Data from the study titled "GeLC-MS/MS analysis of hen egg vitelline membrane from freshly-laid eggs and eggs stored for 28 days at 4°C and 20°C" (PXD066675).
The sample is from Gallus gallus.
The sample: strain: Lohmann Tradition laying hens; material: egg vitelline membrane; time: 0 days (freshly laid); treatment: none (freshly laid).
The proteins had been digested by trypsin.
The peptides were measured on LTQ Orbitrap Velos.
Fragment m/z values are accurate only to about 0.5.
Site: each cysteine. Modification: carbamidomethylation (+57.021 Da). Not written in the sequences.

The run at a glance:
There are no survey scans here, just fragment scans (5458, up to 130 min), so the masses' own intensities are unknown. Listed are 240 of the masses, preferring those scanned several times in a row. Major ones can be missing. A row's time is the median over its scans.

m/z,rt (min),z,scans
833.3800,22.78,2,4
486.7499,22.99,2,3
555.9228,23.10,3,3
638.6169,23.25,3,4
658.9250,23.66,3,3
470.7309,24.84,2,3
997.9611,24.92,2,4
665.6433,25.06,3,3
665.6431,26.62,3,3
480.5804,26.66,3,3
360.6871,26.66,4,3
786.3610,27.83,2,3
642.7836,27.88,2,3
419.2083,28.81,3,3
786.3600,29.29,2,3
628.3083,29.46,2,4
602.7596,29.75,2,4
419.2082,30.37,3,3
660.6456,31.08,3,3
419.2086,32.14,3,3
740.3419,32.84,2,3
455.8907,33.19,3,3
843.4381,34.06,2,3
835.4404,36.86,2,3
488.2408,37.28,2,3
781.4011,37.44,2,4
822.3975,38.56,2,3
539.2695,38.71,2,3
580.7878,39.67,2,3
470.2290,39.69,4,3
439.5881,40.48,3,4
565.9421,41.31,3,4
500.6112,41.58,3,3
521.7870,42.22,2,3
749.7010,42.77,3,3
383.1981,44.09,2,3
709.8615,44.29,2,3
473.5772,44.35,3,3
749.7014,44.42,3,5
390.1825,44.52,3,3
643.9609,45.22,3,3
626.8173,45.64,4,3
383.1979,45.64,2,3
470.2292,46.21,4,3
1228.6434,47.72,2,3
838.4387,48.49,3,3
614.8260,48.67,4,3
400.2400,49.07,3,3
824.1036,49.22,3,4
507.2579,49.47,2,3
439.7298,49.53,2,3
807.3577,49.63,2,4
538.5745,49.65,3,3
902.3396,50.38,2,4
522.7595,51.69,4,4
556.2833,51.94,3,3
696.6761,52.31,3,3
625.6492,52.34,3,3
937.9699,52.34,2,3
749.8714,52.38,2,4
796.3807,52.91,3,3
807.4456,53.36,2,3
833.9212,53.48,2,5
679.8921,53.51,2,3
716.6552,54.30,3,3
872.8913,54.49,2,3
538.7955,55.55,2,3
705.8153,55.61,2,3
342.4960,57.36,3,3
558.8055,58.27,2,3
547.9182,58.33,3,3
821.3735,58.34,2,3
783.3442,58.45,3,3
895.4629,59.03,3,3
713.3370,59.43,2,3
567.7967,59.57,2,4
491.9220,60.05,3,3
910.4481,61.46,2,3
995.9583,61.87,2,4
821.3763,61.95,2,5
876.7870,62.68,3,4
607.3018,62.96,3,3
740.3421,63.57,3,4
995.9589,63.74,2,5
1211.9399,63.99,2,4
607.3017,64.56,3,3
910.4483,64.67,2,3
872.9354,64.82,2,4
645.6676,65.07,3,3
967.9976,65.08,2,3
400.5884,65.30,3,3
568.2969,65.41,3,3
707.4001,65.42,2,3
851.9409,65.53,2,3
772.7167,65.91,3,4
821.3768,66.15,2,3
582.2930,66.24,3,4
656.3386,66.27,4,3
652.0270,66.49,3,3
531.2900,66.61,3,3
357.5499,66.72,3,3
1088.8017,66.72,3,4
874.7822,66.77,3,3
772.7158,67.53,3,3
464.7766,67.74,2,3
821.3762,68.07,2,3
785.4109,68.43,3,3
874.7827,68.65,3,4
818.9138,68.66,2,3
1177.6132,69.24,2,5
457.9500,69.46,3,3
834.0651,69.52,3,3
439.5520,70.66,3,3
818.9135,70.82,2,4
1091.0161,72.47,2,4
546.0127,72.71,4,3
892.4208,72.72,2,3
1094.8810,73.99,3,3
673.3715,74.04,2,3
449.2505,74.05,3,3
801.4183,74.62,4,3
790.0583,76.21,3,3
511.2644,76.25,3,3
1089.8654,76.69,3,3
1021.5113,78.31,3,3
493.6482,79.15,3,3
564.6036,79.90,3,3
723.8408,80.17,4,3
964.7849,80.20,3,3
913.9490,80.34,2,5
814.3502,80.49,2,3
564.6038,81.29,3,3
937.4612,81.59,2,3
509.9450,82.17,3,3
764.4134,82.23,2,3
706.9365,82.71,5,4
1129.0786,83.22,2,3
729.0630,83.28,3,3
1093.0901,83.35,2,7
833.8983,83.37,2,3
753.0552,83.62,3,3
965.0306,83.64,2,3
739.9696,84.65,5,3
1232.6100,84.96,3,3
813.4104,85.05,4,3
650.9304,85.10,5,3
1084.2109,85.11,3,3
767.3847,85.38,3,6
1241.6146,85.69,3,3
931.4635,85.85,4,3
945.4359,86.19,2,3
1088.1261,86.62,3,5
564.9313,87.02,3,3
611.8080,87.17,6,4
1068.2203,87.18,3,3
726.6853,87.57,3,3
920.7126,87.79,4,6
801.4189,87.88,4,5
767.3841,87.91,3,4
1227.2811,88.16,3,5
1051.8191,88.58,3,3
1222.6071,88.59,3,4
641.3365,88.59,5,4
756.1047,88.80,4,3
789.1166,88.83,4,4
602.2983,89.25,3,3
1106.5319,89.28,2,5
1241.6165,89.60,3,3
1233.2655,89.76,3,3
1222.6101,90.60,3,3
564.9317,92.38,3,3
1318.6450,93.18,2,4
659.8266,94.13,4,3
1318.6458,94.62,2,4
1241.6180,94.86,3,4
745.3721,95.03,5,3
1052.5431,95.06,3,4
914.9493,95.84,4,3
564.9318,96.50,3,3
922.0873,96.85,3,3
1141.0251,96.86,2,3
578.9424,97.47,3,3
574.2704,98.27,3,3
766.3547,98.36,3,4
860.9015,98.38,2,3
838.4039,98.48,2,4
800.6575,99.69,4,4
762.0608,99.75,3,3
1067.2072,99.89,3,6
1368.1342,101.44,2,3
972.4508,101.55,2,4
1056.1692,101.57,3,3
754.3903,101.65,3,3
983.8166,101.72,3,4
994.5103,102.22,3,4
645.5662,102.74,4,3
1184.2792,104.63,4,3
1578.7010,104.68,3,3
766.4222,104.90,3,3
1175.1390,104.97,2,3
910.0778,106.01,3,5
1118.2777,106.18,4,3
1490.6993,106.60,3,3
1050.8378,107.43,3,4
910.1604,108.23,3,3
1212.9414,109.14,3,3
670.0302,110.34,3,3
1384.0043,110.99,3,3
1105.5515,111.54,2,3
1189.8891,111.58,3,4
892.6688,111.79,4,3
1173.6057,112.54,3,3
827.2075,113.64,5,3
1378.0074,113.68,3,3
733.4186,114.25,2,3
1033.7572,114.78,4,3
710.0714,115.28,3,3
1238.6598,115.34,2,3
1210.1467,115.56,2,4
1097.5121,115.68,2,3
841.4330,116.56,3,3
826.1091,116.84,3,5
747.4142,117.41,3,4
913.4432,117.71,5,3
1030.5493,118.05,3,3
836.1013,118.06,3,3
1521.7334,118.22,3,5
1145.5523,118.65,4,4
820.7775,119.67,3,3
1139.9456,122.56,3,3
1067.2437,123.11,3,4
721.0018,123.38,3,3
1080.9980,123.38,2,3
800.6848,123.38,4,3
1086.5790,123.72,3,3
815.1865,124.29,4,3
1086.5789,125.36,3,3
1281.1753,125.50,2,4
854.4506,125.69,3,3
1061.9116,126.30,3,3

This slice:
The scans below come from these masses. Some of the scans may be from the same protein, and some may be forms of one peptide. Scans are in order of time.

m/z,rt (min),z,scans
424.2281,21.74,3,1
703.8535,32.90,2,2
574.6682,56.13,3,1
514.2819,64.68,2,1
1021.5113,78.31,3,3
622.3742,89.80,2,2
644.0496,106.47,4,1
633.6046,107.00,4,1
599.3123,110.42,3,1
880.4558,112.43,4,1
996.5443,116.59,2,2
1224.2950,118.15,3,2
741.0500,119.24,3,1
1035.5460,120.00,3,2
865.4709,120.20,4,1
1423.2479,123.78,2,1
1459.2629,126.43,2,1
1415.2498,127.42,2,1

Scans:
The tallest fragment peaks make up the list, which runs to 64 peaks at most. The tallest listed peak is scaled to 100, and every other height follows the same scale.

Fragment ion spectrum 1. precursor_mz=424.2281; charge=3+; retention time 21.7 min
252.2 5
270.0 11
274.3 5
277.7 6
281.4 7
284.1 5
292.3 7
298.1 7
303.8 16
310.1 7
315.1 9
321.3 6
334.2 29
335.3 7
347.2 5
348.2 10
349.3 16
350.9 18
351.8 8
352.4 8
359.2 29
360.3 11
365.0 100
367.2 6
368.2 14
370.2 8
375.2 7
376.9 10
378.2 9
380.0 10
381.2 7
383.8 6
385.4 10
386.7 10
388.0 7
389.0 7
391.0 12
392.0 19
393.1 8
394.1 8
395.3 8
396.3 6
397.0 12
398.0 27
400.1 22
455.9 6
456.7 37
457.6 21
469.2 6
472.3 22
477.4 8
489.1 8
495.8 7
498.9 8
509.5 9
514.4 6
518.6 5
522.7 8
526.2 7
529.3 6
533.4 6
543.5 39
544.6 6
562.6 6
Interpretation: no peptide assigned

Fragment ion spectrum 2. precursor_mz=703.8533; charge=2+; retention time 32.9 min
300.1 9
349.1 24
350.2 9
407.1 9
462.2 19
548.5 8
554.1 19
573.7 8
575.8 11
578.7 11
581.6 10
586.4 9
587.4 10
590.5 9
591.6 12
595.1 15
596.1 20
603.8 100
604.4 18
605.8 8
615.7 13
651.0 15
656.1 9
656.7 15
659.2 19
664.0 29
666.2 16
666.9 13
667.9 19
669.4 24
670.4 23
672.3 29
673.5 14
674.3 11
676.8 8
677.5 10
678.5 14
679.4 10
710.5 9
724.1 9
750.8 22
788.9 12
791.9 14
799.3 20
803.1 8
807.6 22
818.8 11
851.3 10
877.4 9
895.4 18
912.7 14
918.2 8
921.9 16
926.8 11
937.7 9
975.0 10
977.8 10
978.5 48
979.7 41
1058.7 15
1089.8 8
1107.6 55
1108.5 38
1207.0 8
Interpretation: SLVEGNESEITTK, probability 99%
Marked peaks: 300.1 -> b3 | 349.1 -> y3 | 462.2 -> y4 | 591.6 -> y5 | 603.8 -> y11²⁺ | 678.5 -> y6 | 799.3 -> b8-NH3 | 807.6 -> y7 | 978.5 -> y9 | 1058.7 -> b10 | 1089.8 -> y10-H2O | 1107.6 -> y10 | 1108.5 -> y10+i

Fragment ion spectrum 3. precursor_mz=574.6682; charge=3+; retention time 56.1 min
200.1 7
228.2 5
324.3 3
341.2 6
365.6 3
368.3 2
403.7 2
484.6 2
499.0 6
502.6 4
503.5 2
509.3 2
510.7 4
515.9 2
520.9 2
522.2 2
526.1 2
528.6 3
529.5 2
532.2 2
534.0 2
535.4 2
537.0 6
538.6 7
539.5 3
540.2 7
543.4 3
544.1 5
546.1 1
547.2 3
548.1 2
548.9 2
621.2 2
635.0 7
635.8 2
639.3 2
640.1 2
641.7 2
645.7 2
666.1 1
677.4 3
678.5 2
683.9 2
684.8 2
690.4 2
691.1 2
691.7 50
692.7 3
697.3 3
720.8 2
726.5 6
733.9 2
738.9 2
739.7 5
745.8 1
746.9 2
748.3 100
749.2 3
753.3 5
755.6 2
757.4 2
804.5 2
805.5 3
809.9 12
Interpretation: NLLLNHIVKDQLSSK, probability 99%
Marked peaks: 200.1 -> a2 | 228.2 -> b2 | 341.2 -> b3 | 635.0 -> y11²⁺ | 677.4 -> y6 | 678.5 -> y6+i | 691.7 -> y12²⁺ | 748.3 -> y13²⁺ | 804.5 -> y14²⁺ | 805.5 -> y7

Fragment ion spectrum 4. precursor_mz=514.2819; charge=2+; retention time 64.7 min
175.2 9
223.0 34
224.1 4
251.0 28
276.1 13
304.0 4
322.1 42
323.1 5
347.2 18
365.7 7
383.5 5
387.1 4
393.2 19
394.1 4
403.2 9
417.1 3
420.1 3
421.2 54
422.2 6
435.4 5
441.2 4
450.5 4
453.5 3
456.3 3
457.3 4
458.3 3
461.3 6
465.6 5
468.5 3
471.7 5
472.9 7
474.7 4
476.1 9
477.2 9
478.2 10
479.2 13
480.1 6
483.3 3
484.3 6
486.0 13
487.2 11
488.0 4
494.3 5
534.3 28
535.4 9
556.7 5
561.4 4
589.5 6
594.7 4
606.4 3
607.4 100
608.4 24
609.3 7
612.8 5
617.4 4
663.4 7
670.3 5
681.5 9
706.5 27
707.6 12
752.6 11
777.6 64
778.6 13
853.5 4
Interpretation: SYAVIFATR, probability 99%
Marked peaks: 175.2 -> y1 | 223.0 -> a2 | 251.0 -> b2 | 276.1 -> y2 | 322.1 -> b3 | 347.2 -> y3 | 403.2 -> b4-H2O | 421.2 -> b4 | 422.2 -> b4+i | 494.3 -> y4 | 534.3 -> b5 | 535.4 -> b5+i | 607.4 -> y5 | 608.4 -> y5+i | 663.4 -> b6-H2O | 681.5 -> b6 | 706.5 -> y6 | 707.6 -> y6+i | 752.6 -> b7 | 777.6 -> y7 | 778.6 -> y7+i | 853.5 -> b8

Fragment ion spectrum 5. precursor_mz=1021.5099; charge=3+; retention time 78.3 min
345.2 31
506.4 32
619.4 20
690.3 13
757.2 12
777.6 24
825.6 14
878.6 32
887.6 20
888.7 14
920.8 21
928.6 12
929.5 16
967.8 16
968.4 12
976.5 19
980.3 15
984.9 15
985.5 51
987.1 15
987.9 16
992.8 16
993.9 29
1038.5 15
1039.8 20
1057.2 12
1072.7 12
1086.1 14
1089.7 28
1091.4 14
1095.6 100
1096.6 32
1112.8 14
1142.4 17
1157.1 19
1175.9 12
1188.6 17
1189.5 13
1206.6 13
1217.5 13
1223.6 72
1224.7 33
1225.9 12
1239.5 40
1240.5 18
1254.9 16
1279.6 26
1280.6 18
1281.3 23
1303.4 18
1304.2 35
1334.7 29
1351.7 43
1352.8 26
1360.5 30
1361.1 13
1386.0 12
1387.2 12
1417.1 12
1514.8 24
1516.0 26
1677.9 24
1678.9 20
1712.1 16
Interpretation: CAIIKTSLGKVTLYYQQGCTSALNCGR, probability 99%
Marked peaks: 345.2 -> b3 | 506.4 -> y4 | 619.4 -> y5 | 690.3 -> y6 | 777.6 -> y7 | 878.6 -> y8 | 887.6 -> b8 | 888.7 -> b8+i | 920.8 -> b16²⁺ | 968.4 -> y26³⁺ | 984.9 -> b17²⁺ | 987.1 -> y17-H2O²⁺ | 1038.5 -> y9 | 1072.7 -> b10 | 1095.6 -> y10 | 1096.6 -> y10+i | 1188.6 -> y21²⁺ | 1206.6 -> y11-NH3 | 1223.6 -> y11 | 1224.7 -> y11+i | 1239.5 -> y22²⁺ | 1254.9 -> b12-H2O | 1279.6 -> b23²⁺ | 1303.4 -> y23²⁺ | 1334.7 -> y12-NH3 | 1351.7 -> y12 | 1352.8 -> y12+i | 1386.0 -> b13 | 1387.2 -> b13+i | 1514.8 -> y13 | 1516.0 -> y13+i | 1677.9 -> y14 | 1678.9 -> y14+i | 1712.1 -> b15

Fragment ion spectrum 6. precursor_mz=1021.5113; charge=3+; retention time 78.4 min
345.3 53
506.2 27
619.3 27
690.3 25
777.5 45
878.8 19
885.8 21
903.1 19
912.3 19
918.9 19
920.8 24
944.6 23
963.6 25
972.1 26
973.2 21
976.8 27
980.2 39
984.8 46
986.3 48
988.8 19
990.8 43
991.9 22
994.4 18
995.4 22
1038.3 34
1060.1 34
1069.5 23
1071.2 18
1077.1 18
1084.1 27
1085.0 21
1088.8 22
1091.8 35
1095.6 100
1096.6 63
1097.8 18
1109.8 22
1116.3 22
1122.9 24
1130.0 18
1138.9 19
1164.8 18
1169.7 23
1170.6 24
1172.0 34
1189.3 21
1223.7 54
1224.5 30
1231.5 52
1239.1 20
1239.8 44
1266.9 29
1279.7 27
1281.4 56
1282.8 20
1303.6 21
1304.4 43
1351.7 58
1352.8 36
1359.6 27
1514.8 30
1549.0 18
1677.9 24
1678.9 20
The same precursor as scan 5 and at about the same time. The peaks in common include that scan's y9, y10, y11, y12, y13, y14, y22²⁺ and y23²⁺.
Interpretation: CAIIKTSLGKVTLYYQQGCTSALNCGR, probability 99%
Marked peaks: 345.3 -> b3 | 506.2 -> y4 | 619.3 -> y5 | 690.3 -> y6 | 777.5 -> y7 | 920.8 -> b16²⁺ | 984.8 -> b17²⁺ | 1038.3 -> y9 | 1060.1 -> y18²⁺ | 1084.1 -> b19-H2O²⁺ | 1088.8 -> y19²⁺ | 1095.6 -> y10 | 1096.6 -> y10+i | 1172.0 -> b11 | 1223.7 -> y11 | 1239.1 -> y22²⁺ | 1303.6 -> y23²⁺ | 1351.7 -> y12 | 1352.8 -> y12+i | 1514.8 -> y13 | 1549.0 -> b14 | 1677.9 -> y14 | 1678.9 -> y14+i

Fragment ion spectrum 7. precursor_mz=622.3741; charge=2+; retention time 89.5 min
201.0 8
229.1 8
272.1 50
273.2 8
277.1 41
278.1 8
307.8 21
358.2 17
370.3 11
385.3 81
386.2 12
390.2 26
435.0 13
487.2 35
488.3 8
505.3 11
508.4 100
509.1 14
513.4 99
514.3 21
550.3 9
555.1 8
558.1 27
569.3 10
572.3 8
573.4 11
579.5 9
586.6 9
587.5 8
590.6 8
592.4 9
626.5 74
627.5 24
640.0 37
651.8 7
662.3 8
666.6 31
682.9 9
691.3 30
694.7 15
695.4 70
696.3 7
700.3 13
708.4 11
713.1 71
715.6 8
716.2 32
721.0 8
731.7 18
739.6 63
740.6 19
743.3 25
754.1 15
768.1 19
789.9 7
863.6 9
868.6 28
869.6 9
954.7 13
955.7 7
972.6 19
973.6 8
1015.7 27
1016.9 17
Interpretation: EVFELLKIPR, probability 99%
Marked peaks: 229.1 -> b2 | 272.1 -> y2 | 358.2 -> b3-H2O | 370.3 -> y6²⁺ | 385.3 -> y3 | 386.2 -> y3+i | 435.0 -> y7²⁺ | 487.2 -> b4-H2O | 505.3 -> b4 | 508.4 -> y8²⁺ | 513.4 -> y4 | 514.3 -> y4+i | 558.1 -> y9²⁺ | 626.5 -> y5 | 627.5 -> y5+i | 739.6 -> y6 | 740.6 -> y6+i | 868.6 -> y7 | 869.6 -> y7+i | 954.7 -> b8-H2O | 972.6 -> b8 | 973.6 -> b8+i | 1015.7 -> y8

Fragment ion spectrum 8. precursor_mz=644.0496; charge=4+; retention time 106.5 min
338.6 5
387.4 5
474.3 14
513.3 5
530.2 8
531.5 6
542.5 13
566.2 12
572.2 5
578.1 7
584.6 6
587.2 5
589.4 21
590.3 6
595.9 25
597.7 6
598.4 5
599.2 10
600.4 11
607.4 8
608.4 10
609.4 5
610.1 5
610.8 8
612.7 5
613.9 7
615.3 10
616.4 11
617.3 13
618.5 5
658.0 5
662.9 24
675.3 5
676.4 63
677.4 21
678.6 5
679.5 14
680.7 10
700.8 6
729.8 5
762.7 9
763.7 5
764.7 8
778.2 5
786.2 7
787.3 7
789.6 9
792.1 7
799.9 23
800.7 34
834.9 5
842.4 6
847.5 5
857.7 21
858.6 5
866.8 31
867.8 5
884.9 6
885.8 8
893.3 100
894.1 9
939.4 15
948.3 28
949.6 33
Interpretation: LHSNNLYCDCHLAWLSDWLR, probability 99%
Marked peaks: 474.3 -> y3 | 566.2 -> b5 | 589.4 -> y4 | 590.3 -> y4+i | 676.4 -> y5 | 677.4 -> y5+i | 679.5 -> b6 | 764.7 -> b12²⁺ | 789.6 -> y6 | 799.9 -> b13²⁺ | 800.7 -> b19³⁺ | 842.4 -> b7 | 866.8 -> y13²⁺ | 893.3 -> b14²⁺ | 948.3 -> y14²⁺ | 949.6 -> b15²⁺

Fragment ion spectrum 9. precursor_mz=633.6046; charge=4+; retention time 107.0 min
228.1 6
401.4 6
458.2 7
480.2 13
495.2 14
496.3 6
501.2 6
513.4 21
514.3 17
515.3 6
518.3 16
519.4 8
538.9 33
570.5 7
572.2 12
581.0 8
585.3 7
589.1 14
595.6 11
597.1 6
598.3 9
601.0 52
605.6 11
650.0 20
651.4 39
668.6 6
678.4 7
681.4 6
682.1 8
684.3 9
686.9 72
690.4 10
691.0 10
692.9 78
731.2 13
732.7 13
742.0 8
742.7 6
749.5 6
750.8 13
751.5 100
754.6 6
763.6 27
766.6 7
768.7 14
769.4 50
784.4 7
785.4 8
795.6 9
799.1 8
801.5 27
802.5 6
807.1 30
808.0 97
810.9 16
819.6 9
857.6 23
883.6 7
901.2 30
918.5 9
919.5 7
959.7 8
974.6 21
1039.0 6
Interpretation: LNNNEFSVLEATGIFKKLPQLR, probability 99%
Marked peaks: 228.1 -> b2 | 501.2 -> y13³⁺ | 513.4 -> y4 | 538.9 -> y14³⁺ | 585.3 -> b5 | 601.0 -> y16³⁺ | 650.0 -> y17³⁺ | 651.4 -> y11²⁺ | 692.9 -> y18³⁺ | 742.0 -> y13-H2O²⁺ | 750.8 -> y13²⁺ | 754.6 -> y6 | 807.1 -> y21³⁺ | 808.0 -> y14²⁺ | 918.5 -> b8 | 919.5 -> b8+i

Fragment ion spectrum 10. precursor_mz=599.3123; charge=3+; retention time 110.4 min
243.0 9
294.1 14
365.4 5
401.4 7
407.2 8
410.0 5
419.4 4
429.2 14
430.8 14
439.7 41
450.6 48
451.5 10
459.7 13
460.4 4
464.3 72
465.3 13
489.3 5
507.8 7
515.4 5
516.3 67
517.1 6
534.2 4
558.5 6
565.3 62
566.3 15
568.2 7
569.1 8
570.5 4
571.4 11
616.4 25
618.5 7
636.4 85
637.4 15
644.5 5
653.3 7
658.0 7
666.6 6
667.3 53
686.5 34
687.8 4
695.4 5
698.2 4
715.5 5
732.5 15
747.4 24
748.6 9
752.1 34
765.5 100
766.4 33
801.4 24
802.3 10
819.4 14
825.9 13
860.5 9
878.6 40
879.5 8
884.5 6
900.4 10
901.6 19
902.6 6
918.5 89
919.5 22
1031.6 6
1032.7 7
Interpretation: LNNNEFSVLEATGIFK, probability 99%
Marked peaks: 294.1 -> y2 | 407.2 -> y3 | 430.8 -> y8-H2O²⁺ | 439.7 -> y8²⁺ | 459.7 -> b8²⁺ | 464.3 -> y4 | 465.3 -> y4+i | 489.3 -> y9²⁺ | 516.3 -> b9²⁺ | 565.3 -> y5 | 566.3 -> y5+i | 568.2 -> b5-NH3 | 616.4 -> b11²⁺ | 618.5 -> y6-H2O | 636.4 -> y6 | 637.4 -> y6+i | 658.0 -> b12-H2O²⁺ | 667.3 -> b12²⁺ | 686.5 -> b13-H2O²⁺ | 695.4 -> b13²⁺ | 732.5 -> b6 | 747.4 -> y7-H2O | 748.6 -> y7-H2O+i | 752.1 -> b14²⁺ | 765.5 -> y7 | 766.4 -> y7+i | 801.4 -> b7-H2O | 819.4 -> b7 | 825.9 -> b15²⁺ | 860.5 -> y8-H2O | 878.6 -> y8 | 879.5 -> y8+i | 900.4 -> b8-H2O | 918.5 -> b8 | 919.5 -> b8+i | 1031.6 -> b9

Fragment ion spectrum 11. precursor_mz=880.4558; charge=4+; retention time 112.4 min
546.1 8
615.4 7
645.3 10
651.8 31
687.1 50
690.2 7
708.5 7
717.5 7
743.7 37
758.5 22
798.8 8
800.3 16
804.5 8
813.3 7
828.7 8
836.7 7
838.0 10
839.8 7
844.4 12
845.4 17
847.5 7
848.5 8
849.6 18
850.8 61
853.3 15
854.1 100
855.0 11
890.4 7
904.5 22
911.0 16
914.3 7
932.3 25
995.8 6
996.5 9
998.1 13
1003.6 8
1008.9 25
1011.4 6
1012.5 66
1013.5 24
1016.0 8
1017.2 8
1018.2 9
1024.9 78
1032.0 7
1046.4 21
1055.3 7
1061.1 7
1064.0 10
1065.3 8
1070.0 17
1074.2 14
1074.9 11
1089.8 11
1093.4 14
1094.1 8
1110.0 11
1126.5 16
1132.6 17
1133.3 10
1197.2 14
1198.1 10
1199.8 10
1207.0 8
Interpretation: AAVAASDLNSLLESEGQYTLLAPTNEAFEKIPR, probability 90%
Marked peaks: 651.8 -> y11²⁺ | 687.1 -> y12²⁺ | 743.7 -> y13²⁺ | 813.3 -> b9 | 850.8 -> y15²⁺ | 932.3 -> y16²⁺ | 996.5 -> b11-NH3 or y17²⁺ | 1024.9 -> y18²⁺ | 1065.3 -> b21-H2O²⁺ | 1074.2 -> b21²⁺ | 1093.4 -> y30³⁺ | 1126.5 -> b12 or y31³⁺ | 1132.6 -> y20²⁺ | 1197.2 -> y21²⁺ | 1199.8 -> b24-H2O²⁺

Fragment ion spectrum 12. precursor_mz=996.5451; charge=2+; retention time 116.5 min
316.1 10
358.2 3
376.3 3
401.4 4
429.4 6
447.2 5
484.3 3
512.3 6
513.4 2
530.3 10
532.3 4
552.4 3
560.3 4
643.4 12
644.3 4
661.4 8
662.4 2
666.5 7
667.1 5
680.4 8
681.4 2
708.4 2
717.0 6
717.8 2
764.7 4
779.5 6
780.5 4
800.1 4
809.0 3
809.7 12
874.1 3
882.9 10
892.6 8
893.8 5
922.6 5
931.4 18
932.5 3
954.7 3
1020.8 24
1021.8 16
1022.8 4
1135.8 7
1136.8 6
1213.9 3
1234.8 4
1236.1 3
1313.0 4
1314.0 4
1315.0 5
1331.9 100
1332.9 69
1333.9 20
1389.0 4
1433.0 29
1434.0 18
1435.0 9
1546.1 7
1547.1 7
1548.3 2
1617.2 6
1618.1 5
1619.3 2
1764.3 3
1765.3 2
Interpretation: MPFALTPVDKLVQFMVR, probability 99%
Marked peaks: 358.2 -> b3-H2O | 376.3 -> b3 | 429.4 -> b4-H2O | 447.2 -> b4 | 532.3 -> a5 | 552.4 -> y4 | 560.3 -> b5 | 643.4 -> b6-H2O | 644.3 -> b6-H2O+i | 661.4 -> b6 | 666.5 -> y11²⁺ | 680.4 -> y5 | 681.4 -> y5+i | 717.0 -> y12²⁺ | 779.5 -> y6 | 882.9 -> y15²⁺ | 892.6 -> y7 | 893.8 -> y7+i | 931.4 -> y16²⁺ | 954.7 -> b9-H2O | 1020.8 -> y8 | 1021.8 -> y8+i | 1135.8 -> y9 | 1136.8 -> y9+i | 1213.9 -> b11 | 1234.8 -> y10 | 1313.0 -> b12 | 1314.0 -> y11-H2O | 1315.0 -> y11-NH3 | 1331.9 -> y11 | 1332.9 -> y11+i | 1433.0 -> y12 | 1434.0 -> y12+i | 1546.1 -> y13 | 1547.1 -> y13+i | 1617.2 -> y14 | 1618.1 -> y14+i | 1764.3 -> y15 | 1765.3 -> y15+i

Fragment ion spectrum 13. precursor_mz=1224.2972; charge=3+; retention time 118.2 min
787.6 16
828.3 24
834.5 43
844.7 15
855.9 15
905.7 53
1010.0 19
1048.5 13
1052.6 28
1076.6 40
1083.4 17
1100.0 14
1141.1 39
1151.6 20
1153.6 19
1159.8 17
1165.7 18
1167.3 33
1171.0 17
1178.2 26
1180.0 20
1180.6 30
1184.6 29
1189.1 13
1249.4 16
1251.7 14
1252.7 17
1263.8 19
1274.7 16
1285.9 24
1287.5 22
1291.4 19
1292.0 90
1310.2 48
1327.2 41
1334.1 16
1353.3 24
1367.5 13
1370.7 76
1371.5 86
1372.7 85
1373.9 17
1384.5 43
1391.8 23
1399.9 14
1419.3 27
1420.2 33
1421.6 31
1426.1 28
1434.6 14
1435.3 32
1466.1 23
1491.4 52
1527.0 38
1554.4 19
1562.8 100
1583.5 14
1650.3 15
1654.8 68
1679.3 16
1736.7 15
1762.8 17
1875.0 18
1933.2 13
Interpretation: FSTLVAAIQSAGLMENLNRPGTFTVFAPTNEAFR, probability 99%
Marked peaks: 834.5 -> y7 | 905.7 -> y8 | 1052.6 -> y9 | 1076.6 -> y19²⁺ | 1141.1 -> y20²⁺ | 1151.6 -> y10 | 1251.7 -> b24-H2O²⁺ | 1252.7 -> y11 | 1292.0 -> y23²⁺ | 1310.2 -> b25²⁺ | 1327.2 -> y24²⁺ | 1370.7 -> y25²⁺ | 1399.9 -> y12 | 1419.3 -> b27²⁺ | 1434.6 -> y26²⁺ | 1491.4 -> y27²⁺ | 1527.0 -> y28²⁺ | 1562.8 -> y29²⁺ | 1654.8 -> y15 | 1762.8 -> y33²⁺

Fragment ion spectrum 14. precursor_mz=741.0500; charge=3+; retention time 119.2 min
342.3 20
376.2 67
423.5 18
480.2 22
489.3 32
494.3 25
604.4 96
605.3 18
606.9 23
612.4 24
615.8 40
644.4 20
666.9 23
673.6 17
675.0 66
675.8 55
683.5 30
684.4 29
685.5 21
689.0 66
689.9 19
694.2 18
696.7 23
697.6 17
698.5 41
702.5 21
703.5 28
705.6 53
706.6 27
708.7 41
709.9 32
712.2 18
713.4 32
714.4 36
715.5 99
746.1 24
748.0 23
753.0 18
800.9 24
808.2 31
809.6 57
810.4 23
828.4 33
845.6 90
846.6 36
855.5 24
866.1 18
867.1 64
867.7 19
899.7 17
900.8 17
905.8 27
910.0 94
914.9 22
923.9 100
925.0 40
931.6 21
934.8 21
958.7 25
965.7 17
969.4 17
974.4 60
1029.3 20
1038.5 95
Interpretation: AKFFPEDVAEELIQDITQK, probability 99%
Marked peaks: 376.2 -> y3 | 423.5 -> y7²⁺ | 489.3 -> y4 | 494.3 -> b4 | 604.4 -> y5 | 605.3 -> y5+i | 644.4 -> y11²⁺ | 689.0 -> b12²⁺ | 694.2 -> y12²⁺ | 702.5 -> b6-H2O | 809.6 -> b14²⁺ | 845.6 -> y7 | 846.6 -> y7+i | 867.1 -> b15²⁺ | 923.9 -> b16²⁺ | 958.7 -> y8 | 974.4 -> b17²⁺ | 1038.5 -> b18²⁺

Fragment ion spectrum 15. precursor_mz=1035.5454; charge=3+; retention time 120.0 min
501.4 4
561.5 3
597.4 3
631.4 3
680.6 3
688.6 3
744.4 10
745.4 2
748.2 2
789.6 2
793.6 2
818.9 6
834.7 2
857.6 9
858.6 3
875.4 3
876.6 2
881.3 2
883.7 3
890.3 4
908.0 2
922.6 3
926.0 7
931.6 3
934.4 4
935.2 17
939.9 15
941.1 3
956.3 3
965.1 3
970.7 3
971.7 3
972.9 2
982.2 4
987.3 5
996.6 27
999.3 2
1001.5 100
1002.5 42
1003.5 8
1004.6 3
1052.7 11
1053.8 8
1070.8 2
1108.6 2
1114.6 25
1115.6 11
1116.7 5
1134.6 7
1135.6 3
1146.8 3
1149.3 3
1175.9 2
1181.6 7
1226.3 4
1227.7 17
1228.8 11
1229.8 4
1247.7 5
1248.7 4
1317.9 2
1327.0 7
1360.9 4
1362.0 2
Interpretation: M[Oxidation]KILELPYASGDLSMLVLLPDEVSGLER, probability 90%
Marked peaks: 561.5 -> y5 | 631.4 -> b5 | 744.4 -> b6 | 745.4 -> b6+i | 789.6 -> y7 | 939.9 -> b17²⁺ | 1001.5 -> y9 | 1002.5 -> y9+i | 1052.7 -> b19²⁺ | 1114.6 -> y10 | 1115.6 -> y10+i | 1227.7 -> y11 | 1228.8 -> y11+i

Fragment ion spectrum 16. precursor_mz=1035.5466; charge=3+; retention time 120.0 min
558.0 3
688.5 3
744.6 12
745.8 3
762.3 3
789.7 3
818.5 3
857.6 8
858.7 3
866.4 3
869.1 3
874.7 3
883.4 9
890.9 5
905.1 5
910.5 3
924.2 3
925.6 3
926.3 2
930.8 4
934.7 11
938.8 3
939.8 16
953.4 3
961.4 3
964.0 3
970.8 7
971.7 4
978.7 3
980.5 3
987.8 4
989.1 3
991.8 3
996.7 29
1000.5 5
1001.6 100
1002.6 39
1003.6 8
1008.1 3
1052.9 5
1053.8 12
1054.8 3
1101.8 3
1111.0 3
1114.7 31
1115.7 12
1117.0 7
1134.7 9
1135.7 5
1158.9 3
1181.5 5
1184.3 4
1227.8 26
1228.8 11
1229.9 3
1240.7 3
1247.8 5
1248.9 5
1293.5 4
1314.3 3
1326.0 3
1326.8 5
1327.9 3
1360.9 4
The same precursor as scan 15 and at about the same time. The peaks in common include scan 15's b6, b17²⁺, y9, y10 and y11.
Interpretation: M[Oxidation]KILELPYASGDLSMLVLLPDEVSGLER, probability 85%; MKILELPYASGDLSM[Oxidation]LVLLPDEVSGLER, probability 5%
Localization is not certain.
Marked peaks for the first candidate: 744.6 -> b6 | 745.8 -> b6+i | 934.7 -> y17-H2O²⁺ | 939.8 -> b17²⁺ | 1001.6 -> y9 | 1002.6 -> y9+i | 1114.7 -> y10 | 1115.7 -> y10+i | 1134.7 -> a10 | 1227.8 -> y11 | 1228.8 -> y11+i | 1326.8 -> y12 | 1327.9 -> y12+i

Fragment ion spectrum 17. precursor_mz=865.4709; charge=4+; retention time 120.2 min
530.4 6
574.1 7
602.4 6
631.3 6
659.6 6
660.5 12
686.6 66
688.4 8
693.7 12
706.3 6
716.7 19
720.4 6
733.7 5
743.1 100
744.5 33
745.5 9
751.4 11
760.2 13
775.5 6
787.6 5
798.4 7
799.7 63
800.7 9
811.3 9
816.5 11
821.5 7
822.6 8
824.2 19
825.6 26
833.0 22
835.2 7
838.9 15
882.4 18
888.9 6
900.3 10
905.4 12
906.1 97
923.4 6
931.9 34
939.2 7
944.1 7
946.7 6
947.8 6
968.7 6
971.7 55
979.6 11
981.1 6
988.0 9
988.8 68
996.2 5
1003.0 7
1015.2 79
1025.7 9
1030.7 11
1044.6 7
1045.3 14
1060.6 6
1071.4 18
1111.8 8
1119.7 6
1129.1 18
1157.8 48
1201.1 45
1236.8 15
Interpretation: MKILELPYASGDLSMLVLLPDEVSGLERIEK, probability 99%
Marked peaks: 574.1 -> b10²⁺ | 686.6 -> y12²⁺ | 716.7 -> b13²⁺ | 743.1 -> y13²⁺ | 760.2 -> b14²⁺ | 787.6 -> y6 | 799.7 -> y14²⁺ | 816.5 -> b15-H2O²⁺ | 825.6 -> b7 or b15²⁺ | 882.4 -> b16²⁺ | 931.9 -> b17²⁺ or y8 | 988.8 -> b8 | 1030.7 -> y9 | 1071.4 -> y19²⁺ | 1129.1 -> y20²⁺ | 1201.1 -> y22²⁺

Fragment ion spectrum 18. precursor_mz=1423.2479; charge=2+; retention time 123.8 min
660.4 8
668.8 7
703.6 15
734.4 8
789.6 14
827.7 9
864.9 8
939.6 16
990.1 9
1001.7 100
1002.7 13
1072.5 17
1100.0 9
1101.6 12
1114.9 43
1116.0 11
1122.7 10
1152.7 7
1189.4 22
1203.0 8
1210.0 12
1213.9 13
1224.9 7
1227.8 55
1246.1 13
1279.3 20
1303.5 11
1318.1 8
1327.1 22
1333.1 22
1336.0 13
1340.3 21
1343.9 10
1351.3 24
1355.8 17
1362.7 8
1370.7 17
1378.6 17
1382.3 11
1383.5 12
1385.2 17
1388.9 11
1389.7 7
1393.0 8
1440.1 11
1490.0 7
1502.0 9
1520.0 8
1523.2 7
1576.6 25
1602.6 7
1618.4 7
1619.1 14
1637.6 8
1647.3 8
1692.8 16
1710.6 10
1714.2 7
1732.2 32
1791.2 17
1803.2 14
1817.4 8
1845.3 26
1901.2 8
Relative to scan 15, the neutral mass is about 259.13 Da lighter. Shared peaks include scan 15's y7, y9, y10 and y11.
Interpretation: ILELPYASGDLSM[Oxidation]LVLLPDEVSGLER, probability 90%
Marked peaks: 660.4 -> y6 | 789.6 -> y7 | 1001.7 -> y9 | 1002.7 -> y9+i | 1114.9 -> y10 | 1116.0 -> y10+i | 1189.4 -> y22²⁺ | 1210.0 -> y11-H2O | 1227.8 -> y11 | 1246.1 -> y23²⁺ | 1327.1 -> y12 | 1388.9 -> b13-H2O | 1440.1 -> y13 | 1502.0 -> b14-H2O | 1520.0 -> b14 | 1619.1 -> b15 | 1714.2 -> b16-H2O | 1732.2 -> b16 | 1845.3 -> b17

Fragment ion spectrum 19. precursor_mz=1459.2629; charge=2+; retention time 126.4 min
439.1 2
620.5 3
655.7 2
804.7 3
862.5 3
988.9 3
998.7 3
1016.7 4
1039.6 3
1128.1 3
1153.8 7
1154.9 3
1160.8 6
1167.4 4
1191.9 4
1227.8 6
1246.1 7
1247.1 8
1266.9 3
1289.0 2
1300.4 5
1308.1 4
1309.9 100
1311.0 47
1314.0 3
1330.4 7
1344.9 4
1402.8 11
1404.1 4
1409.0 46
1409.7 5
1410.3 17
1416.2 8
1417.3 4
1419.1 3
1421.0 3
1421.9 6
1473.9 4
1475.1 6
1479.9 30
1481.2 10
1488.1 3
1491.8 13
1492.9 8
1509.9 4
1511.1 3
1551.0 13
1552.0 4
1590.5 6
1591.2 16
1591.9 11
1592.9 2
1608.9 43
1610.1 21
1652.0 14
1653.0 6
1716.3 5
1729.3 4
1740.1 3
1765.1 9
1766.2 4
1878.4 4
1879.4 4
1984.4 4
Interpretation: TASYLEPYDLLTAAVPITDTLYVM[Oxidation]LK, probability 90%
Marked peaks: 998.7 -> y8 | 1153.8 -> b10 | 1154.9 -> b10+i | 1191.9 -> y21²⁺ | 1309.9 -> y11 | 1311.0 -> y11+i | 1409.0 -> y12 | 1479.9 -> y13 | 1491.8 -> b14-H2O | 1492.9 -> b14-H2O+i | 1509.9 -> b14 | 1511.1 -> b14+i | 1551.0 -> y14 | 1552.0 -> y14+i | 1591.9 -> b15-NH3 | 1592.9 -> b15-NH3+i | 1608.9 -> b15 | 1610.1 -> b15+i | 1652.0 -> y15 | 1653.0 -> y15+i | 1765.1 -> y16 | 1766.2 -> y16+i

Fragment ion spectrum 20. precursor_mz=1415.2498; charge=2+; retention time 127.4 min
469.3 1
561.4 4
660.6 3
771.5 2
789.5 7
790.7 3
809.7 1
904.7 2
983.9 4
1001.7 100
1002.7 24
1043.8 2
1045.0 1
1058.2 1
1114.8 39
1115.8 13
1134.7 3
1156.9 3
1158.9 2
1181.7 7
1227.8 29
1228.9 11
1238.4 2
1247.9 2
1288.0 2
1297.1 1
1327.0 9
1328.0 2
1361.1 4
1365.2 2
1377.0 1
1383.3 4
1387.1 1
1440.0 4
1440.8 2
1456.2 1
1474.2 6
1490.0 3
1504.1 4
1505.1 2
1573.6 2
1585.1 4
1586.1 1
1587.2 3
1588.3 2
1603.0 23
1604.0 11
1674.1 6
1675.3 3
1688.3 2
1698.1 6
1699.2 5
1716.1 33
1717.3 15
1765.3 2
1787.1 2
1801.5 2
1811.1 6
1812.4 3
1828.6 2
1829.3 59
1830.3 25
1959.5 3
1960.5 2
Compared with scan 18, this peptide measures about 16.00 Da lighter. Recurring here: scan 18's y6, y7, y9, y10, y11, y12 and y13. Moved by the same mass: scan 18's b14 to 1504.1, b15 to 1603.0, b16 to 1716.1, b17 to 1829.3.
Interpretation: ILELPYASGDLSMLVLLPDEVSGLER, probability 90%
Marked peaks: 561.4 -> y5 | 660.6 -> y6 | 789.5 -> y7 | 790.7 -> y7+i | 904.7 -> y8 | 1001.7 -> y9 | 1002.7 -> y9+i | 1114.8 -> y10 | 1115.8 -> y10+i | 1227.8 -> y11 | 1228.9 -> y11+i | 1327.0 -> y12 | 1328.0 -> y12+i | 1440.0 -> y13 | 1504.1 -> b14 | 1505.1 -> b14+i | 1585.1 -> b15-H2O | 1586.1 -> b15-H2O+i | 1603.0 -> b15 | 1604.0 -> b15+i | 1698.1 -> b16-H2O | 1699.2 -> b16-H2O+i | 1716.1 -> b16 | 1717.3 -> b16+i | 1811.1 -> b17-H2O | 1829.3 -> b17 | 1830.3 -> b17+i

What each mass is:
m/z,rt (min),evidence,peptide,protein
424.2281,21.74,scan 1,not assigned,-
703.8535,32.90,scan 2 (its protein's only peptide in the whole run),SLVEGNESEITTK,SLIT2 (rests on one peptide)
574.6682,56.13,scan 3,NLLLNHIVKDQLSSK,Transforming growth factor-beta-induced protein ig-h3 (O42390)
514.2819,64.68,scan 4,SYAVIFATR,EXFABP
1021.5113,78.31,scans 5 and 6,CAIIKTSLGKVTLYYQQGCTSALNCGR,HEP21
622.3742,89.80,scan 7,EVFELLKIPR,UMOD
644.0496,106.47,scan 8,LHSNNLYCDCHLAWLSDWLR,SLIT2
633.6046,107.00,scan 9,LNNNEFSVLEATGIFKKLPQLR,SLIT2
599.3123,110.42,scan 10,LNNNEFSVLEATGIFK,SLIT2
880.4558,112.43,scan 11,AAVAASDLNSLLESEGQYTLLAPTNEAFEKIPR,Transforming growth factor-beta-induced protein ig-h3 (O42390)
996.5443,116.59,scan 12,MPFALTPVDKLVQFMVR,UMOD
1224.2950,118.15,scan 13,FSTLVAAIQSAGLMENLNRPGTFTVFAPTNEAFR,Transforming growth factor-beta-induced protein ig-h3 (O42390)
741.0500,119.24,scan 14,AKFFPEDVAEELIQDITQK,a variant or close relative of MSN
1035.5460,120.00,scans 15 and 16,M[Oxidation]KILELPYASGDLSMLVLLPDEVSGLER,SERPINB14B
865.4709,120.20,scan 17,MKILELPYASGDLSMLVLLPDEVSGLERIEK,SERPINB14B
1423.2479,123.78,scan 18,ILELPYASGDLSM[Oxidation]LVLLPDEVSGLER,SERPINB14B
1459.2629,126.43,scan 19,TASYLEPYDLLTAAVPITDTLYVM[Oxidation]LK,UMOD
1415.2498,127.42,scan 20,ILELPYASGDLSMLVLLPDEVSGLER,SERPINB14B

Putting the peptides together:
- Scans 3, 11 and 13: 3 peptides of Transforming growth factor-beta-induced protein ig-h3 (O42390). These scans cover residues 250-282, 425-439 and 507-540 of its 680 residues.
- Scans 7, 12 and 19: 3 peptides of Uromodulin (UMOD, A0A8V0ZX78). These scans cover residues 100-109, 194-210 and 223-248 of its 419 residues.
- Scans 8, 9 and 10: 3 peptides of Slit homolog 2 protein (SLIT2, A0A8V0Y6V4). These scans cover residues 205-224 and 535-556 of its 1533 residues.
- Scans 15, 16, 17, 18 and 20: 3 peptides of Ovalbumin-related protein Y (SERPINB14B, P01014). These scans cover residues 228-258 of its 388 residues.